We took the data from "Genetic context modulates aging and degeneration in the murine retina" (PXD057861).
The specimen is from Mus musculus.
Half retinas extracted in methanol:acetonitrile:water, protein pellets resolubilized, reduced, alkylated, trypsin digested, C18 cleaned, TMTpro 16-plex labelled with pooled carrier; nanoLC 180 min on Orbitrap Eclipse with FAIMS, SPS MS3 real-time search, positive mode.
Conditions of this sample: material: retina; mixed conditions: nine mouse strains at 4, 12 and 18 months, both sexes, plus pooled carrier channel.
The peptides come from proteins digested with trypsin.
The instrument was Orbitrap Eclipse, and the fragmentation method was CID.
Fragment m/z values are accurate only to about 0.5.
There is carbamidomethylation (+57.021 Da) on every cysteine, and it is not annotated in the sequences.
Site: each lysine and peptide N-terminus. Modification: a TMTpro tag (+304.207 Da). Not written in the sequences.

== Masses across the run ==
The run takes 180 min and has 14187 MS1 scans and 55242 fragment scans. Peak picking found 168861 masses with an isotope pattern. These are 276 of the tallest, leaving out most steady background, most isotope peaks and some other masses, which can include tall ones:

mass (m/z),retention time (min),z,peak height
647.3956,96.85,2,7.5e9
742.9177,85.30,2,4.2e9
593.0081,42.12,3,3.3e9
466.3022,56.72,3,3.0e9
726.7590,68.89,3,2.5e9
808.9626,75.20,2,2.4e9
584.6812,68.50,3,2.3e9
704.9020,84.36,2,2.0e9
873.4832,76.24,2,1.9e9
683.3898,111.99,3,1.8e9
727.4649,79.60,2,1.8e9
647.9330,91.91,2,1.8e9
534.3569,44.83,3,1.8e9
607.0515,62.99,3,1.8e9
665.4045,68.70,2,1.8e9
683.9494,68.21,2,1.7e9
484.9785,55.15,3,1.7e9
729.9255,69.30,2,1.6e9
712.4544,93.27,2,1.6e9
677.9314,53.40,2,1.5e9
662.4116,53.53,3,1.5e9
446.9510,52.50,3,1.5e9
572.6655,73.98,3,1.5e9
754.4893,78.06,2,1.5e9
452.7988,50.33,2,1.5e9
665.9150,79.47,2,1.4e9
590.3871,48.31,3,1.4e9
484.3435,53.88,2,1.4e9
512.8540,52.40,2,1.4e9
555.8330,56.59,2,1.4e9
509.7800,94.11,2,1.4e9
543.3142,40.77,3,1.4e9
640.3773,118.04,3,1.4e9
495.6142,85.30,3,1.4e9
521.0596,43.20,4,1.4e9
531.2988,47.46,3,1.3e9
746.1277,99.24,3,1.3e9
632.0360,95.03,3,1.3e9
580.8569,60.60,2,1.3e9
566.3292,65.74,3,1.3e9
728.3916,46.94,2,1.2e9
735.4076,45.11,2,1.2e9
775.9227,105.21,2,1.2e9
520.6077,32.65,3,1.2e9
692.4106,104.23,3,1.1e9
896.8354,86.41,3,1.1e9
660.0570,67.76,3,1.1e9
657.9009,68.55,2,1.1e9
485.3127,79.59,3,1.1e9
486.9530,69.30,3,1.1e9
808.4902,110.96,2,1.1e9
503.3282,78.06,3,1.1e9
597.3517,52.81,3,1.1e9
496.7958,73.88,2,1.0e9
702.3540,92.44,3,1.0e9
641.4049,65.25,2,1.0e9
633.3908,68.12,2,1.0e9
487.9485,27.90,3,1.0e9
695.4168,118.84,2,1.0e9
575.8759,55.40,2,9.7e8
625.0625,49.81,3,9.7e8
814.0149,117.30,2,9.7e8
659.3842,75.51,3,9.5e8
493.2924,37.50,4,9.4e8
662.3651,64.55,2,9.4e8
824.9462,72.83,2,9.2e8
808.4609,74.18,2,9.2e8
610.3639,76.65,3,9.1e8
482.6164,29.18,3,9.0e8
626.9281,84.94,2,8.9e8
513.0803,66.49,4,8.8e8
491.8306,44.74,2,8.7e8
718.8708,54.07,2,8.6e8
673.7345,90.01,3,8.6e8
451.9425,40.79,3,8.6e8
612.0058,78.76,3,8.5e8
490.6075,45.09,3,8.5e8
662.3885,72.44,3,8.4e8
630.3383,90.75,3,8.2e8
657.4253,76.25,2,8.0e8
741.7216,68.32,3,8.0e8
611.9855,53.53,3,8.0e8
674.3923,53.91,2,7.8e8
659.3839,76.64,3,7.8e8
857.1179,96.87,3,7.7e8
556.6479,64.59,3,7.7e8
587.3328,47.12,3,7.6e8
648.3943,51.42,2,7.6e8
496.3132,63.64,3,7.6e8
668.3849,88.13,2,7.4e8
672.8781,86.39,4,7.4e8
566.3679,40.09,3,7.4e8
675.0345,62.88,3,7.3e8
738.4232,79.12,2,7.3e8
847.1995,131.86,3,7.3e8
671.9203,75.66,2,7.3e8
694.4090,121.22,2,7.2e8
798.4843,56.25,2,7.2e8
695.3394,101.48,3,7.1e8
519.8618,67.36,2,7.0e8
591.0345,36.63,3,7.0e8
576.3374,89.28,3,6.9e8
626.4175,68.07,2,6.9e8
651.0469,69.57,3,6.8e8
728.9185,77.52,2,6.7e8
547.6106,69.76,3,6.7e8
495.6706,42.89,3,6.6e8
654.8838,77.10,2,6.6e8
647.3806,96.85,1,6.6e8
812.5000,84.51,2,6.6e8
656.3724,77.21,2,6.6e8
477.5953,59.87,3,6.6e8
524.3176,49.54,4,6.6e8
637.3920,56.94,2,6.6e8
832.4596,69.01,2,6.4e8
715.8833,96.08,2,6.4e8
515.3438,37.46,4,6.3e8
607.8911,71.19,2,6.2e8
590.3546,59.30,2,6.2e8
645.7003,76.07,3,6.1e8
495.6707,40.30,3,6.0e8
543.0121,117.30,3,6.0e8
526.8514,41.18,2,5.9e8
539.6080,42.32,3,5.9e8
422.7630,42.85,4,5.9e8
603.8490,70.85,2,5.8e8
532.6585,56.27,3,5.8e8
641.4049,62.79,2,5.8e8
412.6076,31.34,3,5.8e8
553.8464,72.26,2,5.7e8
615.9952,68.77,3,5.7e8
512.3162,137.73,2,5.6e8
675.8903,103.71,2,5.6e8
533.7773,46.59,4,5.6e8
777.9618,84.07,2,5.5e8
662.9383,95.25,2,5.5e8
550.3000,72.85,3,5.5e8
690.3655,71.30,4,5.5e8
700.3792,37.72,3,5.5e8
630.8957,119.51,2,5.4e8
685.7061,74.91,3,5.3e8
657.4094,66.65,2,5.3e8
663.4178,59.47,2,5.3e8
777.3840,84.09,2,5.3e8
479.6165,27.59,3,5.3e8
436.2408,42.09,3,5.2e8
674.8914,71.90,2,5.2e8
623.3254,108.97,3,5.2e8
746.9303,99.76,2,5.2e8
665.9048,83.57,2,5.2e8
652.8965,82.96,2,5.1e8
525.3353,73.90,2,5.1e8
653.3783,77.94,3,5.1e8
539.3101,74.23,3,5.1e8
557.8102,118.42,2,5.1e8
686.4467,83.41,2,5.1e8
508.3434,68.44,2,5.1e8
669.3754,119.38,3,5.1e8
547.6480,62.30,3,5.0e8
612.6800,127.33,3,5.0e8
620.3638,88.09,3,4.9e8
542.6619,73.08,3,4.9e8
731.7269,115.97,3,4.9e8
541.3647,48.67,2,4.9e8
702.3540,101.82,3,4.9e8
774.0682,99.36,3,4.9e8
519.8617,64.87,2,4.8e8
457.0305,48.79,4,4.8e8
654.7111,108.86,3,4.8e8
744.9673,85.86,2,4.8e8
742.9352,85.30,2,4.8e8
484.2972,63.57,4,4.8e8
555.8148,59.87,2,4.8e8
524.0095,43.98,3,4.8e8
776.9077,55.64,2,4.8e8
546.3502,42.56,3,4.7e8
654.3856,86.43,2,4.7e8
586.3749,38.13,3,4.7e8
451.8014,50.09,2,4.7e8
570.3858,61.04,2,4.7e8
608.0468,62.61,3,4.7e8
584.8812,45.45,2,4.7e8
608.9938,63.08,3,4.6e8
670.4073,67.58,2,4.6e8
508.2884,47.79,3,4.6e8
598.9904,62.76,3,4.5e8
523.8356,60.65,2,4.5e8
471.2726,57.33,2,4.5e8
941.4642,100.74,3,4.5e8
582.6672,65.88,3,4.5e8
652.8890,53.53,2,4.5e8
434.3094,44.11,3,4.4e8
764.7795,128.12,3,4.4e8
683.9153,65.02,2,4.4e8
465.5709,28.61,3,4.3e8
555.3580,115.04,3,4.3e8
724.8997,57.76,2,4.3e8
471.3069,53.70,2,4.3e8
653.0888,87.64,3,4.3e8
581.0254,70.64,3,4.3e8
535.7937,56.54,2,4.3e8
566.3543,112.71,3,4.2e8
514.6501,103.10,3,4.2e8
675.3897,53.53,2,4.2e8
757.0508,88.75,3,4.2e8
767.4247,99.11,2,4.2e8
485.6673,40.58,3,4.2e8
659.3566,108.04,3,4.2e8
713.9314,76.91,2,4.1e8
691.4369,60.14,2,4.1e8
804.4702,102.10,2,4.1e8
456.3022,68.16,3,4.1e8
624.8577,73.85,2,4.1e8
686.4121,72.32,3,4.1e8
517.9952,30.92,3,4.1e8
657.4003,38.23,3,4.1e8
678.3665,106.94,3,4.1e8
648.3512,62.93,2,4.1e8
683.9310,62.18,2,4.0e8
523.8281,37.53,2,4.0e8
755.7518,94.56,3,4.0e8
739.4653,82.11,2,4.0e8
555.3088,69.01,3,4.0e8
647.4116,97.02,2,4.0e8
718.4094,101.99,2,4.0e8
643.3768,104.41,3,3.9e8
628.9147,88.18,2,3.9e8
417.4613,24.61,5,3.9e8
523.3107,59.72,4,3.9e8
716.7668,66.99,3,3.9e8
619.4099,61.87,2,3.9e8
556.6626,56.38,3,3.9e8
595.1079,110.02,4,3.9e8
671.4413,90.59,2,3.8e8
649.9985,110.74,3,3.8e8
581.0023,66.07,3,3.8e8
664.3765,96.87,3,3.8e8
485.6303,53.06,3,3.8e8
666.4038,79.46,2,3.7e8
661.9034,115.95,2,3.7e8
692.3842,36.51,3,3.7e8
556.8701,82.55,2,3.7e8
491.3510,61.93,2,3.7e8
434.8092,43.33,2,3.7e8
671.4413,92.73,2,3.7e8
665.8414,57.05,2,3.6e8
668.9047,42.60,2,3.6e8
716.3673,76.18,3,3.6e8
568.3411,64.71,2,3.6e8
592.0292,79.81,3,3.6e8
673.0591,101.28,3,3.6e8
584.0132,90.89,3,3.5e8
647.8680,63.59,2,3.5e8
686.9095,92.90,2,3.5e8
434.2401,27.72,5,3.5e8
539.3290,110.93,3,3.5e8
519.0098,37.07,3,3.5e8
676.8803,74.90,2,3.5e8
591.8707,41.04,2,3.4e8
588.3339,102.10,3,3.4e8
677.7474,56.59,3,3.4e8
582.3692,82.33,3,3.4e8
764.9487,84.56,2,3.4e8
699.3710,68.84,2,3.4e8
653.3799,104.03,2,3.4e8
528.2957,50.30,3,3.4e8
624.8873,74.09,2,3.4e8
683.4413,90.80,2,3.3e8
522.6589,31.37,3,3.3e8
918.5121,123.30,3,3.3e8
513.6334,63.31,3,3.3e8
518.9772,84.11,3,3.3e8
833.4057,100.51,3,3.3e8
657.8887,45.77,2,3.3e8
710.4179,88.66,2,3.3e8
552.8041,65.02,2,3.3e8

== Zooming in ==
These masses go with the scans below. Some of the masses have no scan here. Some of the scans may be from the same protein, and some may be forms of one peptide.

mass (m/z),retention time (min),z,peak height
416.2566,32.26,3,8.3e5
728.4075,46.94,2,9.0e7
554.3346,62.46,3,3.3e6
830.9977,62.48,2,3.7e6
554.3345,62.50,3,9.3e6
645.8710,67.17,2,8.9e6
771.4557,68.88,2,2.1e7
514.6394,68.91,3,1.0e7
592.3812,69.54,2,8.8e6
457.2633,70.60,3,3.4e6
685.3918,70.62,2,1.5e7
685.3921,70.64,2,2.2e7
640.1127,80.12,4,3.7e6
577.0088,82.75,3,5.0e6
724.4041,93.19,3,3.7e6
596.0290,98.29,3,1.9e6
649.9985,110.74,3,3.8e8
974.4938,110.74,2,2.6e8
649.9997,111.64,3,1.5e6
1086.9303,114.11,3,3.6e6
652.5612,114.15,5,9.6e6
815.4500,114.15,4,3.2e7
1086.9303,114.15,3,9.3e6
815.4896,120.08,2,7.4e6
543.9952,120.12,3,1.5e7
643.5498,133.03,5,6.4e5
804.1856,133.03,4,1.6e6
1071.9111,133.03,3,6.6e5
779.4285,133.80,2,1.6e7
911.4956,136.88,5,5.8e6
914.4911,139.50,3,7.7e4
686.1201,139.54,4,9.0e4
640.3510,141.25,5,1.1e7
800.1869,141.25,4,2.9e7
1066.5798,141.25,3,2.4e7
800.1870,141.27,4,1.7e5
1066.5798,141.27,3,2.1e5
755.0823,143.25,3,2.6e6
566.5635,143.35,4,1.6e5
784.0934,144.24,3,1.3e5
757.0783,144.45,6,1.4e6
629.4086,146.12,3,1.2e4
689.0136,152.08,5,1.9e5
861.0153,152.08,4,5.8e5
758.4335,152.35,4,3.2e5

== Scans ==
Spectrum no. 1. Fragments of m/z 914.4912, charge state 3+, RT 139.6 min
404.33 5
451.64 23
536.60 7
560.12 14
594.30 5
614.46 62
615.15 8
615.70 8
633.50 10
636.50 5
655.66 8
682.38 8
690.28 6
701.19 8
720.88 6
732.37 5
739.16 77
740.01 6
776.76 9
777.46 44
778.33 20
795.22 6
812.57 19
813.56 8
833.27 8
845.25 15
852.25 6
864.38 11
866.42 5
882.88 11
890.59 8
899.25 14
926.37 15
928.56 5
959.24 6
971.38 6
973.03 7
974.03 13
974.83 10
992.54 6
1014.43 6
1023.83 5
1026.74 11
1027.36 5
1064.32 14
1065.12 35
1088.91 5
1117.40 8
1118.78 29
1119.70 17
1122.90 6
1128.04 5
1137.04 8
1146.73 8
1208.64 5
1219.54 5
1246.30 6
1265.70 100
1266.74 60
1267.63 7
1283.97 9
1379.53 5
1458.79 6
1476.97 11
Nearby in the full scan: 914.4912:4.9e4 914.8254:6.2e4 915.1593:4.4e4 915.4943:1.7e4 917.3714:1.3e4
Putative peptide: VLFEDPLFPATDDSLYYK
Confidence: 99%
Other contenders: none found
From: Calpain-5 (Capn5, O08688)
Ion assignments: {"404.33": "b1", "451.64": "y1", "560.12": "b7++", "614.46": "y2", "633.50": "b8++", "636.50": "a3", "739.16": "y10++", "777.46": "y3", "778.33": "y3 iso1", "812.57": "y11++", "882.88": "b13++", "890.59": "y4", "926.37": "b14++", "974.03": "b15-H2O++", "1118.78": "b7", "1119.70": "b7 iso1", "1265.70": "b8", "1266.74": "b8 iso1", "1458.79": "y10-H2O", "1476.97": "y10"}

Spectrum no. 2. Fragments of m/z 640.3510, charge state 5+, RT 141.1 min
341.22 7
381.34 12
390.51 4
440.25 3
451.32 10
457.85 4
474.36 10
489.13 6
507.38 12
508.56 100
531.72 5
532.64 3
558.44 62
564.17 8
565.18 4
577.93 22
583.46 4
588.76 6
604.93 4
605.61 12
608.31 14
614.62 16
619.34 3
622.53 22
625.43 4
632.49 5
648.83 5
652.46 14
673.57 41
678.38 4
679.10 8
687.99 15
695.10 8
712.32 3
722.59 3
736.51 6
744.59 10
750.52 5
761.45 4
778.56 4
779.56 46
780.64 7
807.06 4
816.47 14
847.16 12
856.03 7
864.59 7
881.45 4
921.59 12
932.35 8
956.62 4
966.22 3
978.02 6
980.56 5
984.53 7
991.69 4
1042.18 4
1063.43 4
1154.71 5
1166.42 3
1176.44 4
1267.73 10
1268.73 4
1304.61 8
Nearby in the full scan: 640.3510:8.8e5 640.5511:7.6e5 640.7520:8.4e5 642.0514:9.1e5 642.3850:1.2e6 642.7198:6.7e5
Putative peptide: LLTFPDYLPCSVMLQPAPQDVGK
Confidence: 99%
Other contenders: none found
From: S-arrestin (Sag, P20443)
Ion assignments: {"451.32": "y1", "474.36": "y6++", "508.56": "y2", "558.44": "y8++", "577.93": "b7++", "622.53": "y9++", "632.49": "b3", "722.59": "y4", "744.59": "y11++", "761.45": "b4-H2O", "779.56": "b4", "780.64": "b4 iso1", "847.16": "b12-H2O++", "856.03": "b12++", "921.59": "b13++", "966.22": "y15++", "978.02": "b14++", "991.69": "b6", "1042.18": "b15++", "1154.71": "b7", "1267.73": "b8", "1268.73": "b8 iso1"}

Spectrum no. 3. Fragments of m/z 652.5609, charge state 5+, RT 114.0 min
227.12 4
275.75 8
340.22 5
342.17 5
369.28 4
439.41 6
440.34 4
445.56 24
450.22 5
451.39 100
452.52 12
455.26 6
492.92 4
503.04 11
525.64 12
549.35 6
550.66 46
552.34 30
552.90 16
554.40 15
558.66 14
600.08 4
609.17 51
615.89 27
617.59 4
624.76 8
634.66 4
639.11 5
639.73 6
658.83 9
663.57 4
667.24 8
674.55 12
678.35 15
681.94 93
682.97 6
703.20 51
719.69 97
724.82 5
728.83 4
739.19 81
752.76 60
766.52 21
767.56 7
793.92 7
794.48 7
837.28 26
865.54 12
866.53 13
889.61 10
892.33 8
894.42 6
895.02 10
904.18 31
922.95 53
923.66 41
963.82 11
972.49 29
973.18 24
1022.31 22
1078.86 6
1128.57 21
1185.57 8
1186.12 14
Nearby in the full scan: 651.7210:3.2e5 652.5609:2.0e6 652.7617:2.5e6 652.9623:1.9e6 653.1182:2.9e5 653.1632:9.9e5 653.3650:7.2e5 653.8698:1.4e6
Putative peptide: DYVDHVSQVEPVDGVVLVDPELVK
Confidence: 99%
Other contenders: none found
From: S-arrestin (Sag, P20443)
Ion assignments: {"275.75": "y2++", "445.56": "y5++", "451.39": "y1", "452.52": "y1 iso1", "503.04": "y6++", "550.66": "y2", "609.17": "y8++", "663.57": "y3", "674.55": "b9++", "739.19": "b10++", "793.92": "y12++", "837.28": "b12++", "889.61": "y5", "892.33": "y14++", "894.42": "b13++", "922.95": "b14++", "963.82": "b15-H2O++", "972.49": "b15++", "1022.31": "b16++", "1078.86": "b17++", "1128.57": "b18++", "1185.57": "b19++"}

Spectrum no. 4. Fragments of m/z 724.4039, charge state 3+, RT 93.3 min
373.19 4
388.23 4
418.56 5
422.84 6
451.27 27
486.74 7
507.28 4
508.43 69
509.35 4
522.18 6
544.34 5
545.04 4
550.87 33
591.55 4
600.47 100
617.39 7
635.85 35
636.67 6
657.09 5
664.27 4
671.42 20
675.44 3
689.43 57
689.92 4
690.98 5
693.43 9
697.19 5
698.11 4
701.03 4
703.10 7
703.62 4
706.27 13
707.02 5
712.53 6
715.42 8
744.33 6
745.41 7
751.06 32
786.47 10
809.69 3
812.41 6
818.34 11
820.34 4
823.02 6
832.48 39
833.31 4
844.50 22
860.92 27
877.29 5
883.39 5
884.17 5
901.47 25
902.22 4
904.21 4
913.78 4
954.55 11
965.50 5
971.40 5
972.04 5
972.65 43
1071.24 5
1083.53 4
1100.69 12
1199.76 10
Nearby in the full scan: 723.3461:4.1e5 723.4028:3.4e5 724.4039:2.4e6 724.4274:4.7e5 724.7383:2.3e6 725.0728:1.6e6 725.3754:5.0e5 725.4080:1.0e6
Putative peptide: LAQQVQQVADDYGK
Confidence: 99%
Other contenders: none found
From: Probable ATP-dependent RNA helicase DDX17 (Ddx17, Q501J6)
Ion assignments: {"451.27": "y1 or y5++", "508.43": "y2", "509.35": "y2 iso1", "550.87": "b7++", "600.47": "y8++ or b8++", "617.39": "b3", "635.85": "b9++", "671.42": "y3", "693.43": "b10++", "745.41": "b4", "751.06": "b11++", "786.47": "y4", "832.48": "b12++", "844.50": "b5", "860.92": "b13++", "901.47": "y5", "954.55": "y6-H2O or b6-H2O", "972.65": "b6", "1100.69": "b7", "1199.76": "b8"}

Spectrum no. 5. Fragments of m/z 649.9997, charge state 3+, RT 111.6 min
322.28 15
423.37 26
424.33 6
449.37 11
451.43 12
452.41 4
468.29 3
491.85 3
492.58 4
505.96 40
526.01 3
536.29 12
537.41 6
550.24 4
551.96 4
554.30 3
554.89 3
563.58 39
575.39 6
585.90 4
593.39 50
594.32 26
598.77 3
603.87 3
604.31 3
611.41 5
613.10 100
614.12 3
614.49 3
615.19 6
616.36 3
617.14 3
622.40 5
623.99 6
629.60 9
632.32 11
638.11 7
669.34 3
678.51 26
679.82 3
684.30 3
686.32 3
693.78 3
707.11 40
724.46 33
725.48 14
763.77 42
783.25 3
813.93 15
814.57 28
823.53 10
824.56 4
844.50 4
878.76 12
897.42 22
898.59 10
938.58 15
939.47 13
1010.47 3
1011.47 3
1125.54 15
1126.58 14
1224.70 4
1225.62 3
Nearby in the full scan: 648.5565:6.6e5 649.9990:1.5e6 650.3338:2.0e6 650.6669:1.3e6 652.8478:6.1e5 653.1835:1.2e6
Putative peptide: YGQEDIDVMGLTFR
Confidence: 99%
Other contenders: none found
From: S-arrestin (Sag, P20443)
Ion assignments: {"322.28": "y2", "423.37": "y3", "424.33": "y3 iso1", "449.37": "b5++", "468.29": "b1", "505.96": "b6++", "536.29": "y4", "554.30": "b7-H2O++", "563.58": "b7++", "593.39": "y5", "603.87": "b8-H2O++", "613.10": "b8++", "669.34": "b9-H2O++", "678.51": "b9++", "707.11": "b10++", "724.46": "y6", "725.48": "y6 iso1", "763.77": "b11++", "813.93": "b12++", "823.53": "y7", "824.56": "y7 iso1", "878.76": "b13-H2O++", "897.42": "b5", "898.59": "b5 iso1", "938.58": "y8", "1010.47": "b6", "1125.54": "b7", "1224.70": "b8", "1225.62": "b8 iso1"}

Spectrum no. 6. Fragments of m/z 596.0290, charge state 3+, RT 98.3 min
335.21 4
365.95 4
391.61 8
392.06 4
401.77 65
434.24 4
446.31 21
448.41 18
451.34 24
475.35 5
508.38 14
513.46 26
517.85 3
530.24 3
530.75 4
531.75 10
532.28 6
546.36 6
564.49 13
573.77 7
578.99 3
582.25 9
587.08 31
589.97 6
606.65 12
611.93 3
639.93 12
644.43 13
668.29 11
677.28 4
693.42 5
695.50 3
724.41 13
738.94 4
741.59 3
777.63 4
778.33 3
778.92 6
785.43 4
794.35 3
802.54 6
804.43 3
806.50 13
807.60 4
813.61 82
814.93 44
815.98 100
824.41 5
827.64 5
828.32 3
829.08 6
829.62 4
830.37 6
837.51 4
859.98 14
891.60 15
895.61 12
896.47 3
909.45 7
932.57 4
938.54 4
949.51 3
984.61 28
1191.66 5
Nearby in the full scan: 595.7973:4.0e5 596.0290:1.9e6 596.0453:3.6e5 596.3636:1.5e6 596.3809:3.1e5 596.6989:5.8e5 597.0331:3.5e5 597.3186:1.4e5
Putative peptide: RLIDFLESGK
Confidence: 99%
Other contenders: none found
From: Probable ATP-dependent RNA helicase DDX17 (Ddx17, Q501J6)
Ion assignments: {"401.77": "b4++", "451.34": "y1", "475.35": "b5++", "508.38": "y2", "531.75": "b6++", "546.36": "a2", "606.65": "y8++", "639.93": "b8++", "668.29": "b9++", "724.41": "y4", "802.54": "b4", "837.51": "y5", "949.51": "b5", "984.61": "y6", "1191.66": "b7"}

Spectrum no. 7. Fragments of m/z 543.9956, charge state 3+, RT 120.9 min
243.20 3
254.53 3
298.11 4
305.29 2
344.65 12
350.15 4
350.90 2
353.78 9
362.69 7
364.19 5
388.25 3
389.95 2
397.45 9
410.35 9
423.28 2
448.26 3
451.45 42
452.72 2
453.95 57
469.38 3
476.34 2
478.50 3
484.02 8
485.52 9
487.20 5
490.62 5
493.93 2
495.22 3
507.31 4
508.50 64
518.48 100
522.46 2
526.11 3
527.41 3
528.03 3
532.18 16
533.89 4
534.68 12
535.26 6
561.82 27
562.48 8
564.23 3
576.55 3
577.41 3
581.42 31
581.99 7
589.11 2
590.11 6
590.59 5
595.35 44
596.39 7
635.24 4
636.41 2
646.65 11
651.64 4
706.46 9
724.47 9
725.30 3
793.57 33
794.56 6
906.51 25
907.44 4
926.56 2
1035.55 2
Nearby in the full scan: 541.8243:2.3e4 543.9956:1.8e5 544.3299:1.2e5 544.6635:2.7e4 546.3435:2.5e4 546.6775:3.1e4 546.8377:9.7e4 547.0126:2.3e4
Compared with scan 6, the neutral mass is about 156.10 Da lighter. The peaks in common include that scan's y1, y2 and y4. Moved by the same mass, divided by the ion's charge: that scan's b4 to 646.65 (b3 here), b5 to 793.57 (b4 here), b5++ to 397.45 (b4++ here), b6++ to 453.95 (b5++ here), b7 to 1035.55 (b6 here).
Putative peptide: LIDFLESGK
Confidence: 99%
Other contenders: none found
From: Probable ATP-dependent RNA helicase DDX17 (Ddx17, Q501J6)
Ion assignments: {"353.78": "y4-H2O++", "397.45": "b4++", "410.35": "y5-H2O++", "451.45": "y1", "453.95": "b5++", "484.02": "y6-H2O++", "508.50": "y2", "518.48": "b6++", "561.82": "b7++", "577.41": "y3-H2O", "581.42": "b8-H2O++", "595.35": "y3", "596.39": "y3 iso1", "646.65": "b3", "706.46": "y4-H2O", "724.47": "y4", "725.30": "y4 iso1", "793.57": "b4", "794.56": "b4 iso1", "906.51": "b5", "907.44": "b5 iso1", "1035.55": "b6"}

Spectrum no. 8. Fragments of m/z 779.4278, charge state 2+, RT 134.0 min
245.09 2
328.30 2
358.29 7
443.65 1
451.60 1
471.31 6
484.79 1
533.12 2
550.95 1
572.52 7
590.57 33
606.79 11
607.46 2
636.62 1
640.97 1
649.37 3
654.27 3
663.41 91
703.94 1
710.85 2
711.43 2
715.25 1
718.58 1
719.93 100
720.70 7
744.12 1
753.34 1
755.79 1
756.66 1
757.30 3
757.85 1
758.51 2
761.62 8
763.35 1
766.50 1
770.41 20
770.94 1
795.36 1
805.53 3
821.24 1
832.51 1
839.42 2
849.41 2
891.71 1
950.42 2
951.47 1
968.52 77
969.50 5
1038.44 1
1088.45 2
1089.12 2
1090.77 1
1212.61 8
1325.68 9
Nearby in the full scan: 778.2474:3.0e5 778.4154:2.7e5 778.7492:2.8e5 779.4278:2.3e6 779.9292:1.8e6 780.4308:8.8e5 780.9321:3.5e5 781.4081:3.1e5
Putative peptide: LGDNTYPFLLT
Confidence: 99%
Other contenders: none found
From: S-arrestin (Sag, P20443)
Ion assignments: {"328.30": "y3-H2O", "590.57": "y5", "770.41": "precursor-H2O++", "805.53": "b5", "968.52": "y8", "969.50": "y8 iso1", "1212.61": "b8", "1325.68": "b9"}

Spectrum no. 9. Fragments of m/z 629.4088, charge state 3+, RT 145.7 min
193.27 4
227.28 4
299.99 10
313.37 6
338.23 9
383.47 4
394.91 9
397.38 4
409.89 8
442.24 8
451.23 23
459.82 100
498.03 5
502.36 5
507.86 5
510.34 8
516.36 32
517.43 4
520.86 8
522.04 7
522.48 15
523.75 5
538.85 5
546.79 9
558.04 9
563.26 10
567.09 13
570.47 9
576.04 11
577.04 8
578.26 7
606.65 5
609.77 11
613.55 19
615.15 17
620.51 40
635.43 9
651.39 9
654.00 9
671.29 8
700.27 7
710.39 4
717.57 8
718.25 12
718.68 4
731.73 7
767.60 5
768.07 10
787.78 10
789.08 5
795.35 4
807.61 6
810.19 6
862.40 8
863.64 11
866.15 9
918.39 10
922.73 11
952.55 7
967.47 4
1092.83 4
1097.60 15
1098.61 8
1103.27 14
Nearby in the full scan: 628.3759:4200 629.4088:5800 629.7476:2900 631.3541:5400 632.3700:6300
Putative peptide: unknown

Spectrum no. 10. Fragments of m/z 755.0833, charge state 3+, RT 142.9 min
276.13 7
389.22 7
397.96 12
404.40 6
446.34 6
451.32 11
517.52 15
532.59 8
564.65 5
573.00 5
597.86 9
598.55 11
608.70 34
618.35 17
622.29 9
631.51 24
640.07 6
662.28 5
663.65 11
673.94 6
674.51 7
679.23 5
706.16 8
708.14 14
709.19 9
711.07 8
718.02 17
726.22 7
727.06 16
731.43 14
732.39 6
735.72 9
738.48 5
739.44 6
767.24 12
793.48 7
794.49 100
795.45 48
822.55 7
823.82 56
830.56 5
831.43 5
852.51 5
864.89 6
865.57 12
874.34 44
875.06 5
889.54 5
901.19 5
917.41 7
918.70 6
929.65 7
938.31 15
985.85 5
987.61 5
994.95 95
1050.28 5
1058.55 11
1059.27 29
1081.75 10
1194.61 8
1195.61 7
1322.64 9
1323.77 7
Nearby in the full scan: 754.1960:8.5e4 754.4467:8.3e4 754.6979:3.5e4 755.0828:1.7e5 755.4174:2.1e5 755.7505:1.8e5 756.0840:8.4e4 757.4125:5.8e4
Putative peptide: VQVYPPVGAMSVLTQLQE
Confidence: 99%
Other contenders: none found
From: S-arrestin (Sag, P20443)
Ion assignments: {"276.13": "y2", "389.22": "y3", "397.96": "b4++", "404.40": "b1", "608.70": "b9++", "618.35": "y5", "631.51": "b3", "673.94": "b10++", "731.43": "y6", "732.39": "y6 iso1", "767.24": "b12++", "794.49": "b4", "795.45": "b4 iso1", "823.82": "b13++", "830.56": "y7", "874.34": "b14++", "917.41": "y8", "938.31": "b15++", "994.95": "b16++", "1058.55": "b17++"}

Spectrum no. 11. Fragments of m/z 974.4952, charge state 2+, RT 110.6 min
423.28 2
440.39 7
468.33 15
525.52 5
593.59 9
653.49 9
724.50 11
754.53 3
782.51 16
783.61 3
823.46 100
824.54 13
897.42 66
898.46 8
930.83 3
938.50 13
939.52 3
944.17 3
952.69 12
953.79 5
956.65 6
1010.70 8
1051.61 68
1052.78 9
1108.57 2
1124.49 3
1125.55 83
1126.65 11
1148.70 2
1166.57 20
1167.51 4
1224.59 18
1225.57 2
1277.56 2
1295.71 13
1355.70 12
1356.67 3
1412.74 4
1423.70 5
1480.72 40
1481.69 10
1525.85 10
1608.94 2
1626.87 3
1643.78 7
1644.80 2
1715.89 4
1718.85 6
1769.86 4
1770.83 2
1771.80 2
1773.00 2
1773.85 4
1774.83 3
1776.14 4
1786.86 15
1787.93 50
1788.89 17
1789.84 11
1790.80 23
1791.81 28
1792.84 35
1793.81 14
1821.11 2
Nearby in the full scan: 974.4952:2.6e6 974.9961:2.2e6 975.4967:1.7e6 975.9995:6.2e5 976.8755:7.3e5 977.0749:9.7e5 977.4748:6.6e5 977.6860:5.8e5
The same neutral mass as scan 5, at another charge. Recurring here: scan 5's b5, b6, b7, b8, y3, y6, y7 and y8.
Putative peptide: YGQEDIDVMGLTFR
Confidence: 99%
Other contenders: none found
From: S-arrestin (Sag, P20443)
Ion assignments: {"423.28": "y3", "440.39": "a1", "468.33": "b1", "525.52": "b2", "653.49": "b3", "724.50": "y6", "754.53": "a4", "782.51": "b4", "783.61": "b4 iso1", "823.46": "y7", "824.54": "y7 iso1", "897.42": "b5", "898.46": "b5 iso1", "938.50": "y8", "939.52": "y8 iso1", "1010.70": "b6", "1051.61": "y9", "1052.78": "y9 iso1", "1108.57": "b7-NH3", "1125.55": "b7", "1126.65": "b7 iso1", "1148.70": "y10-H2O", "1166.57": "y10", "1167.51": "y10 iso1", "1224.59": "b8", "1225.57": "b8 iso1", "1277.56": "y11-H2O", "1295.71": "y11", "1355.70": "b9", "1356.67": "b9 iso1", "1412.74": "b10", "1423.70": "y12", "1480.72": "y13", "1481.69": "y13 iso1", "1525.85": "b11", "1608.94": "b12-H2O", "1626.87": "b12", "1773.85": "b13", "1774.83": "b13 iso1"}

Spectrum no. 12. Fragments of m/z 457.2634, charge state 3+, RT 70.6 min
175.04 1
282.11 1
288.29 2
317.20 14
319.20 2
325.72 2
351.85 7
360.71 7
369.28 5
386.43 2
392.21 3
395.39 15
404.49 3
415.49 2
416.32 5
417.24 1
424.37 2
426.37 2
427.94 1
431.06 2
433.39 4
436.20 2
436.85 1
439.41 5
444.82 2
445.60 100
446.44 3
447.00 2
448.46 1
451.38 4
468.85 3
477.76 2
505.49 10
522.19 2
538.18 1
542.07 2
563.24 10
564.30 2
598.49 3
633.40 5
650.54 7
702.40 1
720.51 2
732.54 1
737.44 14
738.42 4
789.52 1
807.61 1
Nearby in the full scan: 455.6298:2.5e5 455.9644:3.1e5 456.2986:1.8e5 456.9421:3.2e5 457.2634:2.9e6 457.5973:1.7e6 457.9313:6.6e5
Putative peptide: SLQSSFQLR
Confidence: 99%
Other contenders: none found
From: Sarcolemmal membrane-associated protein (Slmap, Q3URD3)
Ion assignments: {"288.29": "y2", "325.72": "y5++", "351.85": "b4-H2O++", "369.28": "y6++", "392.21": "b1", "395.39": "b5-H2O++", "404.49": "b5++", "416.32": "y3", "417.24": "y3 iso1", "433.39": "y7++", "451.38": "precursor-H2O+++", "468.85": "b6-H2O++", "505.49": "b2", "563.24": "y4", "564.30": "y4 iso1", "598.49": "b8++", "633.40": "b3", "650.54": "y5", "737.44": "y6", "738.42": "y6 iso1"}

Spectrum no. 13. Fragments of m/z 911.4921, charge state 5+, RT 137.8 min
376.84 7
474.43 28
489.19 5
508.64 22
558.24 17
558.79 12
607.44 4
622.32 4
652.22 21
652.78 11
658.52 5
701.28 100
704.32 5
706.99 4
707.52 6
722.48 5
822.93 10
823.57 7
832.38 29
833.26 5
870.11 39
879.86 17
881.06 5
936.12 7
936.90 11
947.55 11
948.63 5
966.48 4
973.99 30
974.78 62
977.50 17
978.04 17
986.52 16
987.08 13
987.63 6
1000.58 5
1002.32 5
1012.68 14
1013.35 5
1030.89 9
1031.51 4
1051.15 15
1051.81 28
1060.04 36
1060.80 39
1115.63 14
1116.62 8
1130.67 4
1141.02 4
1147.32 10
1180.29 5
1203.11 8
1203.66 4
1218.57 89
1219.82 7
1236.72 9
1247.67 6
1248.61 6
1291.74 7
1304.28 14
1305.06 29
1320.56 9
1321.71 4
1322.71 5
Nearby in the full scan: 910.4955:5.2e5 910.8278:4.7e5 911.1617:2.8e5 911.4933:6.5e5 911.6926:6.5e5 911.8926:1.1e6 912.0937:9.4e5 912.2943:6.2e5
Against scan 2, this peptide measures about 1355.71 Da heavier. Shared peaks include scan 2's y4, y6++ and y9++.
Putative peptide: KLGDNTYPFLLTFPDYLPCSVM(+15.99)LQPAPQDVGK
Confidence: 90%
Other contenders: none found
From: S-arrestin (Sag, P20443)
Ion assignments: {"474.43": "y6++", "607.44": "y3", "622.32": "y9++", "701.28": "b7++", "722.48": "y4", "822.93": "b9++", "879.86": "b10++ or a3", "936.12": "b11++", "947.55": "y6", "948.63": "y6 iso1", "973.99": "y15++", "986.52": "b12++", "1000.58": "y7-H2O", "1030.89": "y16++", "1060.04": "b13++", "1115.63": "y8", "1116.62": "y8 iso1", "1218.57": "y19++", "1219.82": "b6-H2O", "1247.67": "b16++", "1291.74": "y20++", "1304.28": "b17++"}

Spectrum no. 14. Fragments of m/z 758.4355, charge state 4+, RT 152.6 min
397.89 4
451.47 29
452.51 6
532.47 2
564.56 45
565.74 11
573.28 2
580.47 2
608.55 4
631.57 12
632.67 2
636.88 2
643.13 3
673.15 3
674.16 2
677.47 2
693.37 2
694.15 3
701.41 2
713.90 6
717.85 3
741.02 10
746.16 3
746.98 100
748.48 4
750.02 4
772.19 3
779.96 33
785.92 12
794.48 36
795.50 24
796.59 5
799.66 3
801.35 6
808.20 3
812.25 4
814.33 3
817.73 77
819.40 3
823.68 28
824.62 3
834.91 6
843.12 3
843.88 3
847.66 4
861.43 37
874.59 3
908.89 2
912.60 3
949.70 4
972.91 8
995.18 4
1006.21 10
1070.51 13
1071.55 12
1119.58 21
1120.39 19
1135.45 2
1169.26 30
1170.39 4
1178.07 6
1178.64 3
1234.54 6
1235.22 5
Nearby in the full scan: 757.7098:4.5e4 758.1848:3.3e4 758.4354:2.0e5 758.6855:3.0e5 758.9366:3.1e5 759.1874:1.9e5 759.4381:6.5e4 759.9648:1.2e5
Compared with scan 10, the neutral mass is about 767.48 Da heavier. Shared peaks include that scan's b3, b4 and b13++.
Putative peptide: VQVYPPVGAMSVLTQLQESLLK, carrying a sodium ion in place of a proton (+21.982 Da) at an undetermined site
Confidence: 90%
Other contenders: none found
From: S-arrestin (Sag, P20443)
Ion assignments: {"451.47": "y1", "452.51": "y1 iso1", "532.47": "b2", "564.56": "y2", "565.74": "y2 iso1", "631.57": "b3", "632.67": "b3 iso1", "794.48": "b4", "795.50": "b4 iso1", "799.66": "y11++", "823.68": "b13++", "843.12": "y12++", "908.89": "y13++", "972.91": "y15++", "1070.51": "y17++ or b7-NH3", "1119.58": "y18++"}

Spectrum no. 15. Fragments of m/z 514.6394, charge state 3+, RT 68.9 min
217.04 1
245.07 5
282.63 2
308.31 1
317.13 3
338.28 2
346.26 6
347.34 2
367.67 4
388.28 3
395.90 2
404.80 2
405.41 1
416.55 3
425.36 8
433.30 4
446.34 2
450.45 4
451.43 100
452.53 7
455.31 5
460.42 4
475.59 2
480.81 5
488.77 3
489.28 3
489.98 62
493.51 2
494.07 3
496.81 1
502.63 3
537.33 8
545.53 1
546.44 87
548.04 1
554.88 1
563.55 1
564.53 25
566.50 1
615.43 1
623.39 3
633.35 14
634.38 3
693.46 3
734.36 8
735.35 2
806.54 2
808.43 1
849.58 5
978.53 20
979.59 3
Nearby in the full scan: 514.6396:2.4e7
Putative peptide: QSITDELK
Confidence: 99%
Other contenders: none found
From: Sarcolemmal membrane-associated protein (Slmap, Q3URD3)
Ion assignments: {"404.80": "y4++", "425.36": "b5++", "451.43": "y1", "452.53": "y1 iso1", "455.31": "y5++", "489.98": "b6++", "546.44": "b7++ or y2-H2O", "564.53": "y2", "633.35": "b3", "634.38": "b3 iso1", "693.46": "y3", "734.36": "b4", "735.35": "b4 iso1", "849.58": "b5", "978.53": "b6", "979.59": "b6 iso1"}

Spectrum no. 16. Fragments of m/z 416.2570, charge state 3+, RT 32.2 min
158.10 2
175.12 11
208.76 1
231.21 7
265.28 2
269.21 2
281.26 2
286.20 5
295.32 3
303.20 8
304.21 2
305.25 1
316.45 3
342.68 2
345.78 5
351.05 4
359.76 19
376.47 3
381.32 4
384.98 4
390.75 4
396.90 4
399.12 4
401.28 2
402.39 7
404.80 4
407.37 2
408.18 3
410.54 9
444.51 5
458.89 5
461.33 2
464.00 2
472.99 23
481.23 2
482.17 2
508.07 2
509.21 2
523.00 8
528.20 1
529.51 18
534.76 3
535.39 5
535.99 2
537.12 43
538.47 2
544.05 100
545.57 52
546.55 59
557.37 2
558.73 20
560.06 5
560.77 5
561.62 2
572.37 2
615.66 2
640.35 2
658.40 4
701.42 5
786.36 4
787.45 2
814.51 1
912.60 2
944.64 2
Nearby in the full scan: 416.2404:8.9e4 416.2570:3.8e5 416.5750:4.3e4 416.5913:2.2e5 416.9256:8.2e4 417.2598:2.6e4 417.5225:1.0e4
Putative peptide: RQELLQR
Confidence: 99%
Other contenders: none found
From: Ciliated left-right organizer ZP-N domains-containing protein (Ciroz, B1ARY8) (or a close relative)
Ion assignments: {"158.10": "y1-NH3", "175.12": "y1", "231.21": "b1++", "295.32": "b2++", "303.20": "y2", "359.76": "b3++", "410.54": "precursor-H2O+++", "472.99": "b5++", "529.51": "y4", "537.12": "b6++", "572.37": "b2-NH3", "658.40": "y5", "701.42": "b3-NH3", "786.36": "y6", "787.45": "y6 iso1", "944.64": "b5"}

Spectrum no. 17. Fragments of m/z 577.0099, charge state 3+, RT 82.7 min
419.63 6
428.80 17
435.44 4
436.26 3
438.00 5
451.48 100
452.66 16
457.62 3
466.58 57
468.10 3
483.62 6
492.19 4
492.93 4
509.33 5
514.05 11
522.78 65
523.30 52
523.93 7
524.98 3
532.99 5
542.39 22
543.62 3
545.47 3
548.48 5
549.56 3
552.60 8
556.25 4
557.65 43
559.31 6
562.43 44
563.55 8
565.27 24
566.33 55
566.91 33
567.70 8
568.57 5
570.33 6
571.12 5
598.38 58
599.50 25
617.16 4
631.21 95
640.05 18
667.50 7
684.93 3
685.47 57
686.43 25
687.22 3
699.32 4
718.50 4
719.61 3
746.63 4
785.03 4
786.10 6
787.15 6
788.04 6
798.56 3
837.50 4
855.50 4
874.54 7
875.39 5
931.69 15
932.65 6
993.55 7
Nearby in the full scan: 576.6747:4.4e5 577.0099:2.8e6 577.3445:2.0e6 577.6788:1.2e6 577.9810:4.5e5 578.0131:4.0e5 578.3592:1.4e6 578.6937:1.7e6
Putative peptide: SGLPSQGLSFK
Confidence: 99%
Other contenders: none found
From: Disks large homolog 2 (Dlg2, Q91XM9)
Ion assignments: {"451.48": "y1", "452.66": "y1 iso1", "466.58": "b7++", "514.05": "b8-H2O++", "522.78": "b8++", "557.65": "b9-H2O++", "562.43": "b3", "563.55": "b3 iso1", "566.33": "b9++", "598.38": "y2", "599.50": "y2 iso1", "640.05": "b10++", "667.50": "y3-H2O", "685.47": "y3", "686.43": "y3 iso1", "798.56": "y4", "855.50": "y5", "874.54": "b6", "931.69": "b7", "932.65": "b7 iso1"}

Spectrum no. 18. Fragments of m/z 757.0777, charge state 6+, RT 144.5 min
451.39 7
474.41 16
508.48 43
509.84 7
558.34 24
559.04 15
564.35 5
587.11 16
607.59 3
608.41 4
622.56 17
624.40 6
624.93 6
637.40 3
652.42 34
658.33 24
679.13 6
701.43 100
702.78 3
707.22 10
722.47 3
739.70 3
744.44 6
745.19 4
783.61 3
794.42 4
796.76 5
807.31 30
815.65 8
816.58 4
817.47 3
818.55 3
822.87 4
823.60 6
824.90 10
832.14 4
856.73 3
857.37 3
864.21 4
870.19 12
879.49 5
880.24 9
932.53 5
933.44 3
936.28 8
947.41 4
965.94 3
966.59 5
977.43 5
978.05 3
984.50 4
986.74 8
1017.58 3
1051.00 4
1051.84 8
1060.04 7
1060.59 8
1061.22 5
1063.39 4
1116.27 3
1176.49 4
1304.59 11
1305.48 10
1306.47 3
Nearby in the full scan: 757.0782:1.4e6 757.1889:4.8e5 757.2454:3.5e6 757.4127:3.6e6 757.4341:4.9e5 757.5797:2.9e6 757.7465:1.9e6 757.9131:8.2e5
Relative to scan 13, this peptide measures about 16.00 Da lighter. Shared peaks include scan 13's b11++, b12++, b17++, y3, y4, y6, y6++ and y9++.
Putative peptide: KLGDNTYPFLLTFPDYLPCSVMLQPAPQDVGK
Confidence: 99%
Other contenders: none found
From: S-arrestin (Sag, P20443)
Ion assignments: {"451.39": "y1", "474.41": "y6++", "508.48": "y2", "558.34": "y8++", "607.59": "y3", "622.56": "y9++", "722.47": "y4", "936.28": "b11++", "947.41": "y6", "986.74": "b12++", "1304.59": "b17++"}

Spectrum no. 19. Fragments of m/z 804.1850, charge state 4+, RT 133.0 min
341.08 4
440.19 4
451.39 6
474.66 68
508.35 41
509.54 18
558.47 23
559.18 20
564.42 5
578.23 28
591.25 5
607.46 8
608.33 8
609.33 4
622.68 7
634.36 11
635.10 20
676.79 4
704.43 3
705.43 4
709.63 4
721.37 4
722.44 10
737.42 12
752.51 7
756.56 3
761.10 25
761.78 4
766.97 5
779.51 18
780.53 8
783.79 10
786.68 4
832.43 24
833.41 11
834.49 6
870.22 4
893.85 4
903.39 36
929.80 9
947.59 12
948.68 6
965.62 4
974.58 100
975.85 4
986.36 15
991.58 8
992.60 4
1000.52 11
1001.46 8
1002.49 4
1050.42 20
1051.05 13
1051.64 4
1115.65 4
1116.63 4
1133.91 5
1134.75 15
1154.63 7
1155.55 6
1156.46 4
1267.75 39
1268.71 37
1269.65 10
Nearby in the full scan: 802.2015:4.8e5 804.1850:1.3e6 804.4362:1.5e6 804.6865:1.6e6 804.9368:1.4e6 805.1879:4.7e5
Relative to scan 2, the neutral mass is about 15.99 Da heavier. Shared peaks include that scan's b6, b7, b8, y1, y2, y4, y6++ and y8++. Moved by the same mass, divided by the ion's charge: scan 2's b13++ to 929.80, b14++ to 986.36, b15++ to 1050.42, y11++ to 752.51.
Putative peptide: LLTFPDYLPCSVM(+15.99)LQPAPQDVGK
Confidence: 90%
Other contenders: LLTFPDYLP(+15.99)CSVMLQPAPQDVGK [10%]
The peaks do not settle the modification site.
From: S-arrestin (Sag, P20443)
Ion assignments for the first candidate: {"451.39": "y1", "474.66": "y6++", "508.35": "y2", "509.54": "y2 iso1", "558.47": "y8++", "607.46": "y3", "634.36": "b8++", "704.43": "y4-H2O", "705.43": "y4-NH3", "722.44": "y4", "752.51": "y11++", "779.51": "b4", "780.53": "b4 iso1", "832.43": "y5-H2O", "833.41": "y5-H2O iso1", "929.80": "b13++", "947.59": "y6", "948.68": "y6 iso1", "986.36": "b14++", "991.58": "b6", "992.60": "b6 iso1", "1000.52": "y7-H2O", "1001.46": "y7-H2O iso1", "1050.42": "b15++", "1115.65": "y8", "1154.63": "b7", "1155.55": "b7 iso1", "1267.75": "b8", "1268.71": "b8 iso1"}

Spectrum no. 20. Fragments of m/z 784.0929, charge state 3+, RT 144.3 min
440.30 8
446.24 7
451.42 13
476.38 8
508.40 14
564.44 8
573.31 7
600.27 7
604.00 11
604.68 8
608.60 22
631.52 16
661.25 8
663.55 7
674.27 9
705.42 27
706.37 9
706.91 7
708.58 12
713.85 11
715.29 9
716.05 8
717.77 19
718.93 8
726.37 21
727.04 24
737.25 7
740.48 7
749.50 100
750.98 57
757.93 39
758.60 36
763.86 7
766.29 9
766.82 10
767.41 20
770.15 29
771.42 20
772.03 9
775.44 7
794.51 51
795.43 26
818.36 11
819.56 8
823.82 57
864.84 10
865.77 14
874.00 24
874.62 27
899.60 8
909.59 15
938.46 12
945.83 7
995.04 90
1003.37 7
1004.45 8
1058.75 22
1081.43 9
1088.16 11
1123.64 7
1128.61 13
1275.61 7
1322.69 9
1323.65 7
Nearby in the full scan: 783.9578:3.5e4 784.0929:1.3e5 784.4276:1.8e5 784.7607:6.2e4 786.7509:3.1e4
Compared with scan 10, the neutral mass is about 87.03 Da heavier. Shared peaks include that scan's b9++, b10++, b12++, b13++, b14++, b15++, b16++ and b17++. Moved by the same mass: that scan's y3 to 476.38 (y4 here), y5 to 705.42 (y6 here), y6 to 818.36 (y7 here), y8 to 1004.45 (y9 here).
Putative peptide: VQVYPPVGAMSVLTQLQES
Confidence: 90%
Other contenders: none found
From: S-arrestin (Sag, P20443)
Ion assignments: {"476.38": "y4", "608.60": "b9++", "631.52": "b3", "674.27": "b10++", "705.42": "y6", "706.37": "y6 iso1", "708.58": "b11-H2O++", "717.77": "b11++", "757.93": "b12-H2O++", "767.41": "b12++", "794.51": "b4", "795.43": "b4 iso1", "818.36": "y7", "819.56": "y7 iso1", "823.82": "b13++", "874.00": "b14++", "899.60": "y8-H2O", "938.46": "b15++", "995.04": "b16++", "1004.45": "y9", "1058.75": "b17++"}

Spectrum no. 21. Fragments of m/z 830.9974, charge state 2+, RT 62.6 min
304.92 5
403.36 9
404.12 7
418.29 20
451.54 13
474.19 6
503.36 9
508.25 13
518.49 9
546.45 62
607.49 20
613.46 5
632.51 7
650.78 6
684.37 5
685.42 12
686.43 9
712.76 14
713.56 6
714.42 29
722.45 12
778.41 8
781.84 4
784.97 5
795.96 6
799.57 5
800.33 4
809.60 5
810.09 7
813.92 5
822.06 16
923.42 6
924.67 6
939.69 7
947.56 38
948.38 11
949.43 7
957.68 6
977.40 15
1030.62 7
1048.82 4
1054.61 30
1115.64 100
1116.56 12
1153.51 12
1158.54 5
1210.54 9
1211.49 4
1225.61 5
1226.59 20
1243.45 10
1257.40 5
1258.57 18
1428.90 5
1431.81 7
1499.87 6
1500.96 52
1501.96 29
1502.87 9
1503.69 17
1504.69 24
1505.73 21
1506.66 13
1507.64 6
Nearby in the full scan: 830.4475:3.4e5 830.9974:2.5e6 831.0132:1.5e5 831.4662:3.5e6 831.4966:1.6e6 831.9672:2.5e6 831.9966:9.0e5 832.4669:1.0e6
Compared with scan 2, this peptide measures about 1536.74 Da lighter. Recurring here: that scan's y2, y4 and y6++.
Putative peptide: LQPAPQDVGK
Confidence: 99%
Other contenders: none found
From: S-arrestin (Sag, P20443)
Ion assignments: {"418.29": "b1", "474.19": "y6++", "508.25": "y2", "518.49": "a2", "546.45": "b2", "607.49": "y3", "613.46": "y9-H2O++", "714.42": "b4", "722.45": "y4", "822.06": "precursor-H2O++", "939.69": "b6", "947.56": "y6", "948.38": "y6 iso1", "1054.61": "b7", "1115.64": "y8", "1116.56": "y8 iso1", "1210.54": "b9", "1211.49": "b9 iso1", "1225.61": "y9-H2O", "1226.59": "y9-NH3"}

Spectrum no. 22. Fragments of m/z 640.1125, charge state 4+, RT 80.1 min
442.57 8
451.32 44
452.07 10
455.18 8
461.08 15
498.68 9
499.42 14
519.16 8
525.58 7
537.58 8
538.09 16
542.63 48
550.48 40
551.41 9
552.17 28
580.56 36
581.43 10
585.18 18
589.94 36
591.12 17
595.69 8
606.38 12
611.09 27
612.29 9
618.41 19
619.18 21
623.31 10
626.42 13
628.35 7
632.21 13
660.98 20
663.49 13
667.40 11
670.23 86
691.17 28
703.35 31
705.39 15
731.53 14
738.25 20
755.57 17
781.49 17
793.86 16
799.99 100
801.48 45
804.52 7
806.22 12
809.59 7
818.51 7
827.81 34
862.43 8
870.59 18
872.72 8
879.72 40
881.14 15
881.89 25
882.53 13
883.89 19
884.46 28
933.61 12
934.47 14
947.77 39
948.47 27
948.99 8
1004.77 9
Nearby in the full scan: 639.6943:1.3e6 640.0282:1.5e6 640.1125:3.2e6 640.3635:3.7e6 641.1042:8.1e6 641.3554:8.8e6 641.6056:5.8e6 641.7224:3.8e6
Putative peptide: WDVLETECHSLKK
Confidence: 99%
Other contenders: none found
From: Sarcolemmal membrane-associated protein (Slmap, Q3URD3)
Ion assignments: {"451.32": "y1", "542.63": "y4++", "580.56": "b7-H2O++", "606.38": "b2", "691.17": "y6++", "703.35": "b12+++", "738.25": "b9++", "755.57": "y7++", "781.49": "b10++", "806.22": "y8++", "818.51": "b4", "870.59": "y9++", "883.89": "y2", "947.77": "b5"}

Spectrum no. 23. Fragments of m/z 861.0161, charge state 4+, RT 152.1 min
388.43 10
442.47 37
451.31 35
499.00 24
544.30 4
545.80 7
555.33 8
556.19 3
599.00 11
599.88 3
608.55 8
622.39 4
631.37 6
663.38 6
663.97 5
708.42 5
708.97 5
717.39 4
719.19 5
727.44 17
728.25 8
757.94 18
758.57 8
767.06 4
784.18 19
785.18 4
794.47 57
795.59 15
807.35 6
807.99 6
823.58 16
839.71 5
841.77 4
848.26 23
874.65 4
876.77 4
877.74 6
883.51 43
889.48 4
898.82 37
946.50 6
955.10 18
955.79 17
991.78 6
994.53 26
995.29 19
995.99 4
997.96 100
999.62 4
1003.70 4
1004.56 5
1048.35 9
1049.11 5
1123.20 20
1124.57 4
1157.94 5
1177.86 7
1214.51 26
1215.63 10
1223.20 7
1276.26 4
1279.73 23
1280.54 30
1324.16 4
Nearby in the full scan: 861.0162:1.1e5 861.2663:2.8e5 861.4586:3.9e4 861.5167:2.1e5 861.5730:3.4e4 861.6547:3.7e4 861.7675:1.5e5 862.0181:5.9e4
Relative to scan 20, this peptide measures about 1090.78 Da heavier. The peaks in common include scan 20's b3, b4, b11++, b12++ and b13++.
Putative peptide: VQVYPPVGAMSVLTQLQESLLKK
Confidence: 99%
Other contenders: none found
From: S-arrestin (Sag, P20443)
Ion assignments: {"442.47": "y2++", "451.31": "y1", "499.00": "y3++", "555.33": "y4++", "599.00": "y5++", "631.37": "b3", "717.39": "b11++", "727.44": "y7++", "757.94": "b12-H2O++", "767.06": "b12++", "784.18": "y8++", "794.47": "b4", "795.59": "b4 iso1", "823.58": "b13++", "848.26": "y9++", "883.51": "y2", "898.82": "y10++", "955.10": "y11++", "994.53": "b16++", "1004.56": "y12++", "1048.35": "y13++", "1123.20": "b18++", "1177.86": "y16++", "1223.20": "b20++", "1279.73": "b21++", "1324.16": "y19++"}

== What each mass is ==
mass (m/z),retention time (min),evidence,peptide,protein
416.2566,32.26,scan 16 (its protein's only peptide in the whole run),RQELLQR,Ciroz (or a close relative) (rests on one peptide)
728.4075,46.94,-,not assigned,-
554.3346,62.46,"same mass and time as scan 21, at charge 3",LQPAPQDVGK,Sag
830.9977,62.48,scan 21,LQPAPQDVGK,Sag
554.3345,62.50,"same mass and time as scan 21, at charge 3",LQPAPQDVGK,Sag
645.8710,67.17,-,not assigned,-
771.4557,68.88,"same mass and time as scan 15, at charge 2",QSITDELK,Slmap
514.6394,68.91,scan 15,QSITDELK,Slmap
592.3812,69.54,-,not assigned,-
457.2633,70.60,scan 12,SLQSSFQLR,Slmap
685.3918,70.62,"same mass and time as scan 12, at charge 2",SLQSSFQLR,Slmap
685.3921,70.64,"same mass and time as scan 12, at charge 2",SLQSSFQLR,Slmap
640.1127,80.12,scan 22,WDVLETECHSLKK,Slmap
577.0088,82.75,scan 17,SGLPSQGLSFK,Dlg2
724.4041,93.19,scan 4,LAQQVQQVADDYGK,Ddx17
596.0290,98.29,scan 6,RLIDFLESGK,Ddx17
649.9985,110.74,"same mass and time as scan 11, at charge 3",YGQEDIDVMGLTFR,Sag
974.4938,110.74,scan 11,YGQEDIDVMGLTFR,Sag
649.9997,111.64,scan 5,YGQEDIDVMGLTFR,Sag
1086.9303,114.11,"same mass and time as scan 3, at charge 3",DYVDHVSQVEPVDGVVLVDPELVK,Sag
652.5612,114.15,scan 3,DYVDHVSQVEPVDGVVLVDPELVK,Sag
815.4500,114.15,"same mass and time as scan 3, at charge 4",DYVDHVSQVEPVDGVVLVDPELVK,Sag
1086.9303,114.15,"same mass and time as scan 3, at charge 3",DYVDHVSQVEPVDGVVLVDPELVK,Sag
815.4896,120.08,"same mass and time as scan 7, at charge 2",LIDFLESGK,Ddx17
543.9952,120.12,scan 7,LIDFLESGK,Ddx17
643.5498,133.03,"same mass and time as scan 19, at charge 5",LLTFPDYLPCSVM(+15.99)LQPAPQDVGK (site uncertain),Sag
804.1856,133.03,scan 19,LLTFPDYLPCSVM(+15.99)LQPAPQDVGK (site uncertain),Sag
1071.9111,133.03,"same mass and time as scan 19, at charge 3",LLTFPDYLPCSVM(+15.99)LQPAPQDVGK (site uncertain),Sag
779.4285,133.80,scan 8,LGDNTYPFLLT,Sag
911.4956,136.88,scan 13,KLGDNTYPFLLTFPDYLPCSVM(+15.99)LQPAPQDVGK,Sag
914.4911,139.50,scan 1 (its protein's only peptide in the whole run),VLFEDPLFPATDDSLYYK,Capn5 (rests on one peptide)
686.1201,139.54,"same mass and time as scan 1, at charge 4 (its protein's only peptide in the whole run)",VLFEDPLFPATDDSLYYK,Capn5 (rests on one peptide)
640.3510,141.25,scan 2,LLTFPDYLPCSVMLQPAPQDVGK,Sag
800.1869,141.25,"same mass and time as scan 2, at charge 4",LLTFPDYLPCSVMLQPAPQDVGK,Sag
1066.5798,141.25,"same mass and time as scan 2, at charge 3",LLTFPDYLPCSVMLQPAPQDVGK,Sag
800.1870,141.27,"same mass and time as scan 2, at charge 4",LLTFPDYLPCSVMLQPAPQDVGK,Sag
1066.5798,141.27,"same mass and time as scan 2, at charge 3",LLTFPDYLPCSVMLQPAPQDVGK,Sag
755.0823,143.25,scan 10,VQVYPPVGAMSVLTQLQE,Sag
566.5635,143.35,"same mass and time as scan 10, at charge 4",VQVYPPVGAMSVLTQLQE,Sag
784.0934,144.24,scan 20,VQVYPPVGAMSVLTQLQES,Sag
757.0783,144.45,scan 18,KLGDNTYPFLLTFPDYLPCSVMLQPAPQDVGK,Sag
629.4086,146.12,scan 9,not assigned,-
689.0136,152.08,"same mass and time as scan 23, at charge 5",VQVYPPVGAMSVLTQLQESLLKK,Sag
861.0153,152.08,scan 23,VQVYPPVGAMSVLTQLQESLLKK,Sag
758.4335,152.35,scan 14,VQVYPPVGAMSVLTQLQESLLK + a sodium ion in place of a proton (+21.982 Da) (site open),Sag

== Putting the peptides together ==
- Scans 2, 3, 5, 8, 10, 11, 13, 14, 18, 19, 20, 21 and 23: 10 peptides of S-arrestin (Sag, P20443). These scans cover residues 31-54, 68-81 and 89-142 of its 403 residues.
- Scans 4, 6 and 7: 3 peptides of Probable ATP-dependent RNA helicase DDX17 (Ddx17, Q501J6). These scans cover residues 177-190 and 225-234 of its 650 residues.
- Scans 12, 15 and 22: 3 peptides of Sarcolemmal membrane-associated protein (Slmap, Q3URD3). These scans cover residues 649-657, 683-695 and 793-800 of its 845 residues.